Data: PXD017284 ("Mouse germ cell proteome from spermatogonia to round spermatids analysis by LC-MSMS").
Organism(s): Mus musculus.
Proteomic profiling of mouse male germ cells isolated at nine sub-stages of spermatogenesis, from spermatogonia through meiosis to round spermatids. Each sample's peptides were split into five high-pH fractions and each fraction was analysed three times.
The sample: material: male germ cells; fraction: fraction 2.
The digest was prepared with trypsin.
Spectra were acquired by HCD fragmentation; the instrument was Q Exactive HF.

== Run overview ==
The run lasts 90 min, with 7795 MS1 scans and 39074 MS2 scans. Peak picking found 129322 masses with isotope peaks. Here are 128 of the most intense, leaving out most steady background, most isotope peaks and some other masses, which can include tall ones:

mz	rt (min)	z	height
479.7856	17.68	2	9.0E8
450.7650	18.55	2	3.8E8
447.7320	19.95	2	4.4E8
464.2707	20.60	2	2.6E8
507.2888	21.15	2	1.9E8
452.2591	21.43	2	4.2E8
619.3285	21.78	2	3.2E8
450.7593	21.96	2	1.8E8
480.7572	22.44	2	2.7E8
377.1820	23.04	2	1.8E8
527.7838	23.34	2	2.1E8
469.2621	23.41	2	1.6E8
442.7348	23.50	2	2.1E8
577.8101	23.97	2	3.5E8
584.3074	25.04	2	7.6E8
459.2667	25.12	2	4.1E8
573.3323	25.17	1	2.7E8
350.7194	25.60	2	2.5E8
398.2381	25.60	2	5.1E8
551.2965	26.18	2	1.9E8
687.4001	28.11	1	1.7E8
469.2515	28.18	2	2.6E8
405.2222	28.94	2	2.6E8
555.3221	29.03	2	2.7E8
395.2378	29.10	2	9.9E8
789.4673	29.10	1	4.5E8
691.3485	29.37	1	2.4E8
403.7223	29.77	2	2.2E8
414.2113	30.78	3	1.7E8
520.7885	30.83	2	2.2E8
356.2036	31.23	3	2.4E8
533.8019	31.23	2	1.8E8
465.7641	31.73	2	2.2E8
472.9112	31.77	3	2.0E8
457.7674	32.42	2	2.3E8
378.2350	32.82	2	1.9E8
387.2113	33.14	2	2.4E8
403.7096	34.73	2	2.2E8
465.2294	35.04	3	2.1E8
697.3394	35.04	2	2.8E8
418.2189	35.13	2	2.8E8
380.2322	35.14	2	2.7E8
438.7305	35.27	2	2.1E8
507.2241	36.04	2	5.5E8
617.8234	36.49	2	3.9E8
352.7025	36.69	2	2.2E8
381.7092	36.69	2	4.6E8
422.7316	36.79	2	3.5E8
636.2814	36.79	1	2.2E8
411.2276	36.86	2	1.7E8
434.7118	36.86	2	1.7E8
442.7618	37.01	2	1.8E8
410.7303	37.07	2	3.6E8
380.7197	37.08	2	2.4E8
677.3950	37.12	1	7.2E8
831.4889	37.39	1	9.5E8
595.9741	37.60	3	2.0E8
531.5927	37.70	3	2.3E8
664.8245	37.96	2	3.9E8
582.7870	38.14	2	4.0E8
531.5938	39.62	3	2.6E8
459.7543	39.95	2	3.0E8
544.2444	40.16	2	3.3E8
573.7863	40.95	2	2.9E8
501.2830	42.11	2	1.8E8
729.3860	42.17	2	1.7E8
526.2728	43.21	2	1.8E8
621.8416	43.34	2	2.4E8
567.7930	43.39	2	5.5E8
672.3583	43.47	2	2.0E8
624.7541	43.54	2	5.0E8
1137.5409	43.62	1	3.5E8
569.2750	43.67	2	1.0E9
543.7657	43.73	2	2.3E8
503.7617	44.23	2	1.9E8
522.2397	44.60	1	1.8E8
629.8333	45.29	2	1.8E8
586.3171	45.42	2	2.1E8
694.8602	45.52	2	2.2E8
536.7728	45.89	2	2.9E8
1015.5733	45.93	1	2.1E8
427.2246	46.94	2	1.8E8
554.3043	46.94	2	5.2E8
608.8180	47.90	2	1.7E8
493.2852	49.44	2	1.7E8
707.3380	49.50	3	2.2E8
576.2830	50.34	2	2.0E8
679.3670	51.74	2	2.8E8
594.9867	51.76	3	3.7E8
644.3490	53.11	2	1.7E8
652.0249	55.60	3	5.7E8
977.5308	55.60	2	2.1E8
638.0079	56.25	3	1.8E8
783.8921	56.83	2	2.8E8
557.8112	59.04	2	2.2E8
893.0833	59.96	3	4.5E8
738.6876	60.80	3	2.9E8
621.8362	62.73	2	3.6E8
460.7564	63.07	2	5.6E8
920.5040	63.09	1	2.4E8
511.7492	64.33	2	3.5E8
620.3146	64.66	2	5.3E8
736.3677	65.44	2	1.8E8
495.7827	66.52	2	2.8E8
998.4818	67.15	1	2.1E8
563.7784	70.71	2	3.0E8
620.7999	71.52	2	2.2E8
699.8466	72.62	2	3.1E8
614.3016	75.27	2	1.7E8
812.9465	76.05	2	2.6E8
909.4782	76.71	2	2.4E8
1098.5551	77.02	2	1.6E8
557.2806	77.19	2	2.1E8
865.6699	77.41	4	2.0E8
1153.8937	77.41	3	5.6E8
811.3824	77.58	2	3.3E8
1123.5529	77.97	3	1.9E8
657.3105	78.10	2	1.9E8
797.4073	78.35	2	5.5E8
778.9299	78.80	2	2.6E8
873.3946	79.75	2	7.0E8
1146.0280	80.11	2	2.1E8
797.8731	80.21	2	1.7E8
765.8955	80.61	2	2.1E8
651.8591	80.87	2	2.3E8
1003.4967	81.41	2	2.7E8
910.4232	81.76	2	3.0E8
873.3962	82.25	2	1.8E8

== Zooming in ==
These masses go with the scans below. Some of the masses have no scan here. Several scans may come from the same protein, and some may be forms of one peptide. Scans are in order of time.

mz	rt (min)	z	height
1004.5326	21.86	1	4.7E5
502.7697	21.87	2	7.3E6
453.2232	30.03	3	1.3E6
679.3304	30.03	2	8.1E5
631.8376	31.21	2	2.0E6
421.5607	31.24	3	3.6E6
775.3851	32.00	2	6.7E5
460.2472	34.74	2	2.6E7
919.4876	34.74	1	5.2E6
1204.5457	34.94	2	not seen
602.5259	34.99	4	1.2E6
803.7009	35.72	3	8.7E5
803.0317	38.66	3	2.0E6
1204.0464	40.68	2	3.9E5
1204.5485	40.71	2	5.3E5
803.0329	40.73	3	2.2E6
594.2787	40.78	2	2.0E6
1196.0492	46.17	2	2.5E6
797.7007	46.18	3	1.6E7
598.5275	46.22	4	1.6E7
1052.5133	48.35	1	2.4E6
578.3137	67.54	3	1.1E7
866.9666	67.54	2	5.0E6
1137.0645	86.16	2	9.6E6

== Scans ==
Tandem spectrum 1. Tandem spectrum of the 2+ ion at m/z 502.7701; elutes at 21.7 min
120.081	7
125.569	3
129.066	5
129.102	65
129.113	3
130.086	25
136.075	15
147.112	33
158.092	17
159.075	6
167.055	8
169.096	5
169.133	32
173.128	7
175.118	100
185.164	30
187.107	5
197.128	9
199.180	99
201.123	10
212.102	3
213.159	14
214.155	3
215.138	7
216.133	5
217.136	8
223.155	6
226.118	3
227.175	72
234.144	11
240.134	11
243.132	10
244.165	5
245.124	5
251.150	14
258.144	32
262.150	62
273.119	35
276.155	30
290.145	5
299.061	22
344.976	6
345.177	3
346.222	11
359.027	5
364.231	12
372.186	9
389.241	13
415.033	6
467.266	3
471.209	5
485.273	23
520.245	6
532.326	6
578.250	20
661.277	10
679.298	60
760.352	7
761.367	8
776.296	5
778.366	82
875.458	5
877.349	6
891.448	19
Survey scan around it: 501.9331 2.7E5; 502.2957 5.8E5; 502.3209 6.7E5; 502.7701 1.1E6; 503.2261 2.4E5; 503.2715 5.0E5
First choice: ILVTSNDSR (prob. 0.99)
Peak identities:
129.11 immonium R
158.09 y1-NH3
173.13 int VT-CO
175.12 y1
185.16 int LV-CO
199.18 a2
201.12 int VT
213.16 int LV
227.18 b2
245.12 y2-NH3
262.15 y2
578.25 y5
679.30 y6
760.35 y7-H2O
778.37 y7
891.45 y8

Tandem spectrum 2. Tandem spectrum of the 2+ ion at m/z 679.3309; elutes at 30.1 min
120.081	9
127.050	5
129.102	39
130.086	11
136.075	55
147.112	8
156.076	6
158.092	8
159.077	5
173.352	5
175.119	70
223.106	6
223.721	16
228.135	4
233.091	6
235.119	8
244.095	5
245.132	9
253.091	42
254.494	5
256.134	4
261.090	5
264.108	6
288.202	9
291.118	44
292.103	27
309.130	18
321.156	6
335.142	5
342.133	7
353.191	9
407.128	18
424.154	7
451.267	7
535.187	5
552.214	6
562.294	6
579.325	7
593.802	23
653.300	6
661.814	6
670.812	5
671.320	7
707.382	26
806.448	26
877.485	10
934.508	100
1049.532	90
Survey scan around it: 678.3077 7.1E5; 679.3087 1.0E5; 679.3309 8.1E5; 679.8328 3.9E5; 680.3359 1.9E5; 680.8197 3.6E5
First choice: GNHDGAVQQYIR (prob. 0.99)
Peak identities:
136.08 immonium Y
158.09 y1-NH3
175.12 y1
228.14 int VQ
253.09 int HD
288.20 y2
291.12 b3-H2O
292.10 b3-NH3
309.13 b3
407.13 b4-NH3
424.15 b4
451.27 y3
535.19 b6-NH3
552.21 b6
562.29 y4-NH3
579.33 y4
593.80 y10(2+)
670.81 precursor-NH3(2+)
707.38 y5
806.45 y6
877.49 y7
934.51 y8
1049.53 y9

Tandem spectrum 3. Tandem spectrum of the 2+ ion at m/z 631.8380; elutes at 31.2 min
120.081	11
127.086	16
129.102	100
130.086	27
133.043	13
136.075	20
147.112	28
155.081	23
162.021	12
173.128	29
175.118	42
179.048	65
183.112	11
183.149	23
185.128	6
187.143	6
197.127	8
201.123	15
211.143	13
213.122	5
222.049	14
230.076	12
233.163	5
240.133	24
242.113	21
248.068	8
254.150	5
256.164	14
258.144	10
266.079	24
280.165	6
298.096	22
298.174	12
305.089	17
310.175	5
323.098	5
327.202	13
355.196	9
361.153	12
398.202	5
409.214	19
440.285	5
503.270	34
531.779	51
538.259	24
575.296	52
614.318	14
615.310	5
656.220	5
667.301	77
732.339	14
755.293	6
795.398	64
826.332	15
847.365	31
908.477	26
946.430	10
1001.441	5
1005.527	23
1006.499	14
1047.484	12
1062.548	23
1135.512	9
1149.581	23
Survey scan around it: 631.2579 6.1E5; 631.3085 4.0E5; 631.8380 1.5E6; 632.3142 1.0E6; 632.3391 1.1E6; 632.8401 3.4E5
First choice: LSGPLKEEYAR (prob. 0.99)
Peak identities:
127.09 int GP-CO
136.08 immonium Y
155.08 int GP
173.13 a2
175.12 y1
183.11 b2-H2O
183.15 int PL-CO
201.12 b2
211.14 int PL
240.13 b3-H2O
242.11 int SGP
258.14 b3
327.20 a4
355.20 b4
398.20 y6(2+)
409.21 y3
503.27 y8(2+)
531.78 y9(2+)
538.26 y4
575.30 y10(2+)
667.30 y5
795.40 y6
908.48 y7
1005.53 y8
1062.55 y9
1149.58 y10

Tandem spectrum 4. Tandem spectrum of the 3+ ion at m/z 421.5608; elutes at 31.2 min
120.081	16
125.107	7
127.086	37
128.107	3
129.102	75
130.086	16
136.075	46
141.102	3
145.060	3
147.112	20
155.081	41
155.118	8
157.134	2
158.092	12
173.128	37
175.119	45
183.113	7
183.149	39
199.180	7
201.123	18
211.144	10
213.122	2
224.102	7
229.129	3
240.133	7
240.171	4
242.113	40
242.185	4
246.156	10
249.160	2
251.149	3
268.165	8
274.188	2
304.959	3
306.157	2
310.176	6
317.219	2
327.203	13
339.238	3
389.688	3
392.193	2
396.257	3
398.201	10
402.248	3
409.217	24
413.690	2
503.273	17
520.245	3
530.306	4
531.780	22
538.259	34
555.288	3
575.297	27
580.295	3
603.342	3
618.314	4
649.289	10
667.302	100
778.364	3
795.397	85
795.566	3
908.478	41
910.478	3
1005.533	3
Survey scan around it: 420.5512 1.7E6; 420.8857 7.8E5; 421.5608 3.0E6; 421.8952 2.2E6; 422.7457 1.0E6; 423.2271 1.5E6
The same neutral mass as scan 3, at another charge and at about the same time. Recurring here: that scan's y5, y6, y6(2+), y7, y8, y8(2+), y9(2+) and y10(2+).
First choice: LSGPLKEEYAR (prob. 0.99)
Peak identities:
127.09 int GP-CO
136.08 immonium Y
145.06 int SG
155.08 int GP
158.09 y1-NH3
173.13 a2
175.12 y1
183.11 b2-H2O
183.15 int PL-CO
201.12 b2
211.14 int PL
224.10 int SGP-H2O
229.13 y2-NH3
240.13 b3-H2O
242.11 int SGP
242.19 int LK
246.16 y2
268.17 int GPL
339.24 int PLK
389.69 y6-NH3(2+)
392.19 y3-NH3
396.26 int GPLK
398.20 y6(2+)
409.22 y3
503.27 y8(2+)
520.25 y4-H2O
531.78 y9(2+)
538.26 y4
575.30 y10(2+)
649.29 y5-H2O
667.30 y5
778.36 y6-NH3
795.40 y6
908.48 y7
1005.53 y8

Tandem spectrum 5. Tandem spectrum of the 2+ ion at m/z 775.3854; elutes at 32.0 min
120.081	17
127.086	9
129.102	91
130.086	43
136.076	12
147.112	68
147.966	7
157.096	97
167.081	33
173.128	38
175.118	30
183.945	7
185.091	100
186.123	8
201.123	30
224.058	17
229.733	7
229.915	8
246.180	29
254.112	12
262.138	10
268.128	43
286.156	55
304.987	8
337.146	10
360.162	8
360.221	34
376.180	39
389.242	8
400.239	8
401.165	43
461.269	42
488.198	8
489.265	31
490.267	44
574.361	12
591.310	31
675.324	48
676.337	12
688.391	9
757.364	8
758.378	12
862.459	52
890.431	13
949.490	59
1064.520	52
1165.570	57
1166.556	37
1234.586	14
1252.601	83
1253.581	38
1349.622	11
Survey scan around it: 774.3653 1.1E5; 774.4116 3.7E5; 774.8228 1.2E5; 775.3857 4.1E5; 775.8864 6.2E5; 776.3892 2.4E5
First choice: LSPSTDSSSNLTNVK (prob. 0.99)
Peak identities:
129.10 y1-H2O
130.09 y1-NH3
147.11 y1
157.10 int SP-CO
167.08 int SP-H2O
173.13 a2
185.09 int SP
201.12 b2
246.18 y2
360.22 y3
401.17 int PSTD
461.27 y4
488.20 int PSTDS
574.36 y5
675.32 y13(2+)
688.39 y6
862.46 y8
949.49 y9
1064.52 y10
1165.57 y11
1234.59 y12-H2O
1252.60 y12
1349.62 y13

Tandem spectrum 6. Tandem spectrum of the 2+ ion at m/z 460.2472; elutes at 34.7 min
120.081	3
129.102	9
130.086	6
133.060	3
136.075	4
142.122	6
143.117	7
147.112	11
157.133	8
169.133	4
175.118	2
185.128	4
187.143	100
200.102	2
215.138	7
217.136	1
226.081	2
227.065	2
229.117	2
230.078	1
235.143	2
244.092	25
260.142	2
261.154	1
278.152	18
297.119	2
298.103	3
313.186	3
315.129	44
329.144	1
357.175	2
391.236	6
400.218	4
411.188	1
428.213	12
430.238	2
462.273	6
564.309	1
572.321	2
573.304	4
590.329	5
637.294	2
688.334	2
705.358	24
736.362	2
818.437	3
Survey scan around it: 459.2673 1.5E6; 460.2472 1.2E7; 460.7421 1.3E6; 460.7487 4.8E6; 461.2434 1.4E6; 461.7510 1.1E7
First choice: TLDQAIMK (prob. 0.99)
Peak identities:
129.10 y1-H2O
130.09 y1-NH3
147.11 y1
157.13 int AI-CO
185.13 int AI
187.14 a2
200.10 int QA
215.14 b2
229.12 int LD
244.09 int DQ
260.14 y2-H2O
278.15 y2
313.19 int QAI
315.13 int DQA
357.18 int LDQ
391.24 y3
428.21 int LDQA
462.27 y4
573.30 y5-NH3
590.33 y5
688.33 y6-NH3
705.36 y6
818.44 y7

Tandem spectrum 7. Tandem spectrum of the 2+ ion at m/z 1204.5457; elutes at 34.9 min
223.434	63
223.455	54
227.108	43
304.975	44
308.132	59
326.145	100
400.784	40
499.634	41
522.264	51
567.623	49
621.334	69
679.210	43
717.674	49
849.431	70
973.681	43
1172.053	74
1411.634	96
First choice: TSHPVVIDM[+15.9949]PEHNPGQMGGTMR picked at isotope +1 (prob. 0.45); alternatively TSHPVVIDMPEHNPGQM[+15.9949]GGTMR picked at isotope +1 (prob. 0.05)
Peak identities for the leading candidate:
308.13 b3-H2O
326.15 b3
522.26 b5
621.33 b6
1172.05 precursor-CH4SO(2+)
1411.63 y13

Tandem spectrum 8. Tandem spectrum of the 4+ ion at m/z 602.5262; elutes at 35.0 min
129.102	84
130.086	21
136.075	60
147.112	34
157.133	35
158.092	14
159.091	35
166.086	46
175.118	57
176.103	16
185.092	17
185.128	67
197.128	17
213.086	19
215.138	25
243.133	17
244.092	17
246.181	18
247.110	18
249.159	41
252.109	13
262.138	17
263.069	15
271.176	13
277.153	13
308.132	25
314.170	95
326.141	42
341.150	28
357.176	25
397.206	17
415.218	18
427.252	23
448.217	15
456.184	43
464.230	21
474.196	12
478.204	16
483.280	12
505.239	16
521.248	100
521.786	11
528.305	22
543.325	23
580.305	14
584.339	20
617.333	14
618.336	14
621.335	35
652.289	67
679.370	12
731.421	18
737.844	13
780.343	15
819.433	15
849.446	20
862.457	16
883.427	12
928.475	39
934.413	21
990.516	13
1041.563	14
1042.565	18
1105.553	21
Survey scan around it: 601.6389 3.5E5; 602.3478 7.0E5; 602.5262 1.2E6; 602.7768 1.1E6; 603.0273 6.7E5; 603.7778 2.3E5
First choice: TSHPVVIDM[+15.9949]PEHNPGQMGGTMR (prob. 0.90)
Peak identities:
158.09 y1-NH3
175.12 y1
308.13 b3-H2O
326.14 b3
427.25 int VVID
464.23 y4
478.20 int PEHN
521.25 y5
621.34 b6
652.29 y6
780.34 y7
849.45 b8
934.41 y9

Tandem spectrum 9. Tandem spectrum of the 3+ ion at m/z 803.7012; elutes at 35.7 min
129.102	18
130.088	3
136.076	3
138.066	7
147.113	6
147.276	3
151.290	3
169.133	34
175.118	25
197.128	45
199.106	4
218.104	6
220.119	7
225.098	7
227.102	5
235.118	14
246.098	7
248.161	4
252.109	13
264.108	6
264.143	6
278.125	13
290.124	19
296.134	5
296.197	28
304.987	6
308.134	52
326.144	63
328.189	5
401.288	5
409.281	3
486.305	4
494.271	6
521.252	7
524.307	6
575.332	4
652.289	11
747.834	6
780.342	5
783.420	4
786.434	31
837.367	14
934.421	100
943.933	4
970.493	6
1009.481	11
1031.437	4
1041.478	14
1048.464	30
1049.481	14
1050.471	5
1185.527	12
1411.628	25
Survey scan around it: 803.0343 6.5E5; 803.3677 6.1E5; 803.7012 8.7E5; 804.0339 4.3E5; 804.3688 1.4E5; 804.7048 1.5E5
First choice: TSHPVVIDM[+15.9949]PEHNPGQMGGTMR picked at isotope +2 (prob. 0.90)
Peak identities:
169.13 int PV-CO
175.12 y1
197.13 int PV
199.11 int PE-CO
225.10 int SH
227.10 int PE
235.12 int HP
252.11 int HN
296.20 int PVV
308.13 b3-H2O
326.14 b3
328.19 int VID
409.28 int PVVI
521.25 y5
524.31 int PVVID
652.29 y6
780.34 y7
837.37 y8
934.42 y9
943.93 b17(2+)
1009.48 y19-CH4SO(2+)
1031.44 y10-NH3
1041.48 y19(2+)
1048.46 y10
1185.53 y11
1411.63 y13

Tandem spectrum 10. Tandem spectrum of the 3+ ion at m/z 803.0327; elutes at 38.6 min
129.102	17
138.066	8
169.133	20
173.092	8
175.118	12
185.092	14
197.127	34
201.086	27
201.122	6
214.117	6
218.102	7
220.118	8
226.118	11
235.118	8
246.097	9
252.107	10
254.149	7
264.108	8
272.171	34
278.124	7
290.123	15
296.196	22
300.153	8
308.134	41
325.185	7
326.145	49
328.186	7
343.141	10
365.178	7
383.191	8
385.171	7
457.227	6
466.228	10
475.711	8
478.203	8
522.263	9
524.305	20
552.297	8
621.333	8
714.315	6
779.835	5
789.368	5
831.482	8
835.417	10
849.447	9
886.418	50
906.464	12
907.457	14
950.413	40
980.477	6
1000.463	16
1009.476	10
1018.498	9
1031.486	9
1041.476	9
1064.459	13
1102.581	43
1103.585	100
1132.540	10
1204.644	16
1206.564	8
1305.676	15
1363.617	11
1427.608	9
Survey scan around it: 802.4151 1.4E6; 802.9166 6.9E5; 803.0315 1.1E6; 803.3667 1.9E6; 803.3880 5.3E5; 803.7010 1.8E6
Same neutral mass as scan 8, in a different charge state, but 4 min later. A modification may sit on another residue here, which would move the fragments between the two sites. The peaks in common include scan 8's b3, b6, b8 and y1.
First choice: TSHPVVIDMPEHNPGQM[+15.9949]GGTMR (prob. 0.65); alternatively TSHPVVIDMPEHNPGQMGGTM[+15.9949]R (prob. 0.25)
Peak identities for the leading candidate:
175.12 y1
296.20 int PVV
308.13 b3-H2O
326.15 b3
328.19 int VID
475.71 y9(2+)
478.20 int PEHN
522.26 b5
524.31 int PVVID
621.33 b6
714.32 y13(2+)
779.84 y14(2+)
789.37 y8-CH4SO
849.45 b8
886.42 y9-CH4SO
950.41 y9
980.48 b9
1000.46 y10-CH4SO
1009.48 y19-CH4SO(2+)
1041.48 y19(2+)
1064.46 y10
1206.56 b11
1363.62 y13-CH4SO
1427.61 y13
Probably mixed in: EAVTTPVASATQSVSR (2+), giving b2 201.09, b3 300.15, y8 835.42, y9 906.46, y11 1102.58

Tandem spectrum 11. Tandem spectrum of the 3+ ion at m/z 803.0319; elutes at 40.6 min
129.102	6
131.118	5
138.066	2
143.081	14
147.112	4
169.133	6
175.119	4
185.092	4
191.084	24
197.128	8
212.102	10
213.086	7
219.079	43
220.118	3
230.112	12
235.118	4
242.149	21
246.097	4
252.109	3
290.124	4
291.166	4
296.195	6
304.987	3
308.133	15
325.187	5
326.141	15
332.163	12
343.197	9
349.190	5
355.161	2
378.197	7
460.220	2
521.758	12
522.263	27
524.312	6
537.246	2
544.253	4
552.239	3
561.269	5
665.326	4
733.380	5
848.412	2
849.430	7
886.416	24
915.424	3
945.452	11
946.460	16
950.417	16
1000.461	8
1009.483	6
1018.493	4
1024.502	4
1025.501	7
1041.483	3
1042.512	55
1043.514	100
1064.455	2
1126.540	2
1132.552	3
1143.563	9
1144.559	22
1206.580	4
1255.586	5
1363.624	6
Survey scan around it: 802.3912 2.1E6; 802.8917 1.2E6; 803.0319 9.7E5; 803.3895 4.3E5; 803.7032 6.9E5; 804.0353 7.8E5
The same neutral mass as scan 8, at another charge, but 6 min later. A modification may sit on another residue here, which would move the fragments between the two sites. The peaks in common include that scan's b3, b8 and y1.
First choice: TSHPVVIDMPEHNPGQMGGTM[+15.9949]R (prob. 0.70); alternatively TSHPVVIDMPEHNPGQM[+15.9949]GGTMR (prob. 0.20)
Peak identities for the leading candidate:
175.12 y1
212.10 b4(2+)
308.13 b3-H2O
326.14 b3
522.26 b5
537.25 y5
849.43 b8
886.42 y9-CH4SO
950.42 y9
1000.46 y10-CH4SO
1009.48 y19-CH4SO(2+)
1041.48 y19(2+)
1064.46 y10
1206.58 b11
Probably mixed in: SMLQTPPDQNLSGSK (2+), giving y1 147.11, b2 219.08, y3 291.17, b3 332.16, y4 378.20, b4 460.22, b5 561.27, y7 733.38, y8 848.41, y10 1042.51, y11 1143.56

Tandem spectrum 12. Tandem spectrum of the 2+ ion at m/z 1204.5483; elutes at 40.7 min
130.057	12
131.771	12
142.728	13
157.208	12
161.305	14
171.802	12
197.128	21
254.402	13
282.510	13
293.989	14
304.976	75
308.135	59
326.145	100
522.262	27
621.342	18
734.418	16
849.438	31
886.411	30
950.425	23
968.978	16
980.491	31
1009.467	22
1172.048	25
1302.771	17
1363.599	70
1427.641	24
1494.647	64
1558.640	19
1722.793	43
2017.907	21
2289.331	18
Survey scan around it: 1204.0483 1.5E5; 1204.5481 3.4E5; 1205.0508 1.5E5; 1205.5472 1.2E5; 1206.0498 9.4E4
First choice: TSHPVVIDMPEHNPGQM[+15.9949]GGTMR picked at isotope +1 (prob. 0.45); alternatively TSHPVVIDMPEHNPGQMGGTM[+15.9949]R picked at isotope +1 (prob. 0.30); alternatively TSHPVVIDMPEHNP[+15.9949]GQMGGTMR picked at isotope +1 (prob. 0.10)
Peak identities for the leading candidate:
197.13 int PV
308.14 b3-H2O
326.15 b3
522.26 b5
621.34 b6
734.42 b7
849.44 b8
950.43 y9
980.49 b9
1172.05 precursor-CH4SO(2+)
1427.64 y13
1494.65 y14-CH4SO
1558.64 y14
1722.79 b16-NH3

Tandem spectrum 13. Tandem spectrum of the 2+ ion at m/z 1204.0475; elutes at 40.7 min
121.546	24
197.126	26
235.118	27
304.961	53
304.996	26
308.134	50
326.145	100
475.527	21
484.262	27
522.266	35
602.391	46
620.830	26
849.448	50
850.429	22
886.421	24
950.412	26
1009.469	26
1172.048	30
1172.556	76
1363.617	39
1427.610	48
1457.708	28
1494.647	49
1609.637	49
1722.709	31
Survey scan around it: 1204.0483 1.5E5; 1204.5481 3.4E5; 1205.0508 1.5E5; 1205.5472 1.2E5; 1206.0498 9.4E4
First choice: TSHPVVIDMPEHNPGQM[+15.9949]GGTMR (prob. 0.35); alternatively TSHPVVIDMPEHNPGQMGGTM[+15.9949]R (prob. 0.25)
Peak identities for the leading candidate:
308.13 b3-H2O
326.15 b3
522.27 b5
849.45 b8
886.42 y9-CH4SO
950.41 y9
1172.05 precursor-CH4SO(2+)
1172.56 precursor-CH4SO(2+)+i
1363.62 y13-CH4SO
1427.61 y13
1494.65 y14-CH4SO

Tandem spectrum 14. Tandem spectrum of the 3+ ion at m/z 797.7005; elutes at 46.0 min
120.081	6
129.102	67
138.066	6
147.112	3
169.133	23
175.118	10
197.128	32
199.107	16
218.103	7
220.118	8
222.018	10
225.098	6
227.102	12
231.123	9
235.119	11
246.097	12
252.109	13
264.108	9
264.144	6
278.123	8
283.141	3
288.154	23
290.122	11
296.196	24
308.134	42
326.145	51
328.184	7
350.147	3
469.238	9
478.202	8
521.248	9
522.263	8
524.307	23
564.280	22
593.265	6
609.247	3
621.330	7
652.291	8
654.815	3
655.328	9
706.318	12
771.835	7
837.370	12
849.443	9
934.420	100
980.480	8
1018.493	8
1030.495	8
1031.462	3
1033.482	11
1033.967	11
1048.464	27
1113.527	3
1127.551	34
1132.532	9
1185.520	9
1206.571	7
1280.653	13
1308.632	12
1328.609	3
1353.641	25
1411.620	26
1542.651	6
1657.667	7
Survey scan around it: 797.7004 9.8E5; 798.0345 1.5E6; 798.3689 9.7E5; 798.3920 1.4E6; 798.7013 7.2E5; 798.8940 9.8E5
Against scan 8, this peptide measures about 16.00 Da lighter. Recurring here: scan 8's b3, b6, b8, y1, y5, y6 and y9.
First choice: TSHPVVIDMPEHNPGQMGGTMR (prob. 0.99)
Peak identities:
169.13 int PV-CO
175.12 y1
197.13 int PV
199.11 int PE-CO
225.10 int SH
227.10 int PE
235.12 int HP
252.11 int HN
283.14 int PGQ
296.20 int PVV
308.13 b3-H2O
326.15 b3
328.18 int VID
478.20 int PEHN
521.25 y5
522.26 b5
524.31 int PVVID
593.27 y11(2+)
621.33 b6
652.29 y6
706.32 y13(2+)
771.84 y14(2+)
837.37 y8
849.44 b8
934.42 y9
980.48 b9
1033.48 y19(2+)
1048.46 y10
1185.52 y11
1206.57 b11
1411.62 y13
1542.65 y14
1657.67 y15

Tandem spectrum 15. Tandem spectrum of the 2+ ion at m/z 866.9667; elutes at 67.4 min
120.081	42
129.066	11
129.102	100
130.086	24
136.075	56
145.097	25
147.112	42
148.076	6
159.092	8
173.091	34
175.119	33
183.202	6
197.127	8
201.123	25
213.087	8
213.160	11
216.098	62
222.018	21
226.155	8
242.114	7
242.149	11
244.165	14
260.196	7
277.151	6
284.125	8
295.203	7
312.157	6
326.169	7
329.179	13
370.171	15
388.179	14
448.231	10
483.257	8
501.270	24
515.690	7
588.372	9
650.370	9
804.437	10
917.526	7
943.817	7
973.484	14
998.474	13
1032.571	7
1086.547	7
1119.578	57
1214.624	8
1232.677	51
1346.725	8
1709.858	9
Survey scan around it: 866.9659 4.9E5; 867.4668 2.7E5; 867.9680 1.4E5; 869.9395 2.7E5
First choice: TASQLLSDLTDKEALK (prob. 0.99)
Peak identities:
129.10 y1-H2O
130.09 y1-NH3
145.10 a2
147.11 y1
173.09 b2
242.11 b3-H2O
260.20 y2
329.18 int SQL
370.17 b4-H2O
388.18 b4
483.26 b5-H2O
501.27 b5
588.37 y5
804.44 y7
917.53 y8
1032.57 y9
1119.58 y10
1232.68 y11

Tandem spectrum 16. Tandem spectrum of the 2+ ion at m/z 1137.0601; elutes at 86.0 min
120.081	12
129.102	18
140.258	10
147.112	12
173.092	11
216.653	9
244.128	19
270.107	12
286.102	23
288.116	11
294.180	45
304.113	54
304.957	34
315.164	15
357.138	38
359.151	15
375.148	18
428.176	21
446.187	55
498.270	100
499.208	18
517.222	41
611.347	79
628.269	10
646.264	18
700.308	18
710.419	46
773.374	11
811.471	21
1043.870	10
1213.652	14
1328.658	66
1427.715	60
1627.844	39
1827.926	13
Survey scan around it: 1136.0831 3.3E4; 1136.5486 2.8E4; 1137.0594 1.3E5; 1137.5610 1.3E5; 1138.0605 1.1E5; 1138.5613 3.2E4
First choice: SDTAAAESLVDSSEVTVIGFFK (prob. 0.99)
Peak identities:
120.08 immonium F
129.10 y1-H2O
147.11 y1
173.09 int TA
244.13 int TAA
270.11 int DTA-H2O
286.10 b3-H2O
288.12 int DTA
294.18 y2
304.11 b3
315.16 int TAAA
357.14 b4-H2O
359.15 int DTAA
375.15 b4
428.18 b5-H2O
446.19 b5
498.27 y4
499.21 b6-H2O
517.22 b6
611.35 y5
646.26 b7
710.42 y6
811.47 y7
1213.65 y11
1328.66 y12
1427.72 y13
1627.84 y15
1827.93 y17

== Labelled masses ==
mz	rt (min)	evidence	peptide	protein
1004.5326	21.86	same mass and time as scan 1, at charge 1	ILVTSNDSR	Wdr44
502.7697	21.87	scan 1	ILVTSNDSR	Wdr44
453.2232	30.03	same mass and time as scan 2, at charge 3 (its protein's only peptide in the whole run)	GNHDGAVQQYIR	Vps11 (rests on one peptide)
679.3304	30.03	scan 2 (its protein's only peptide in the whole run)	GNHDGAVQQYIR	Vps11 (rests on one peptide)
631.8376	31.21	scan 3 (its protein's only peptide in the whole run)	LSGPLKEEYAR	Pmvk (rests on one peptide)
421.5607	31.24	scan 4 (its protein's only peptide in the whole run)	LSGPLKEEYAR	Pmvk (rests on one peptide)
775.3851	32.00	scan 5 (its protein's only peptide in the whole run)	LSPSTDSSSNLTNVK	Kansl1 (rests on one peptide)
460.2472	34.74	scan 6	TLDQAIMK	Rad50
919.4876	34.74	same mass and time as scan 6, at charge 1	TLDQAIMK	Rad50
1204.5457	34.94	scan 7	TSHPVVIDM[+15.9949]PEHNPGQMGGTMR picked at isotope +1 (only a guess)	Ctps1, if the peptide is right
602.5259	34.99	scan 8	TSHPVVIDM[+15.9949]PEHNPGQMGGTMR	Ctps1
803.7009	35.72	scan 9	TSHPVVIDM[+15.9949]PEHNPGQMGGTMR picked at isotope +2	Ctps1
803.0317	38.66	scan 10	TSHPVVIDMPEHNPGQM[+15.9949]GGTMR (site uncertain)	Ctps1
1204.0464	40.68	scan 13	TSHPVVIDMPEHNPGQM[+15.9949]GGTMR (only a guess)	Ctps1, if the peptide is right
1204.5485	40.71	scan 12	TSHPVVIDMPEHNPGQM[+15.9949]GGTMR picked at isotope +1 (site uncertain)	Ctps1
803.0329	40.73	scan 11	TSHPVVIDMPEHNPGQMGGTM[+15.9949]R (site uncertain)	Ctps1
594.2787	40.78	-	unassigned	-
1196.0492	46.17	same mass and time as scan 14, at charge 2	TSHPVVIDMPEHNPGQMGGTMR	Ctps1
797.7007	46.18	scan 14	TSHPVVIDMPEHNPGQMGGTMR	Ctps1
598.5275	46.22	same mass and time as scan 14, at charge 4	TSHPVVIDMPEHNPGQMGGTMR	Ctps1
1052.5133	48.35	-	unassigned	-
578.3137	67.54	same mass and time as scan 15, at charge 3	TASQLLSDLTDKEALK	Rad50
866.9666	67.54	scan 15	TASQLLSDLTDKEALK	Rad50
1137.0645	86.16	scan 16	SDTAAAESLVDSSEVTVIGFFK	P4hb

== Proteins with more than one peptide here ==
- Scans 6 and 15: 2 peptides of DNA repair protein RAD50 (Rad50, P70388). These scans cover residues 410-425 and 1127-1134 of its 1312 residues.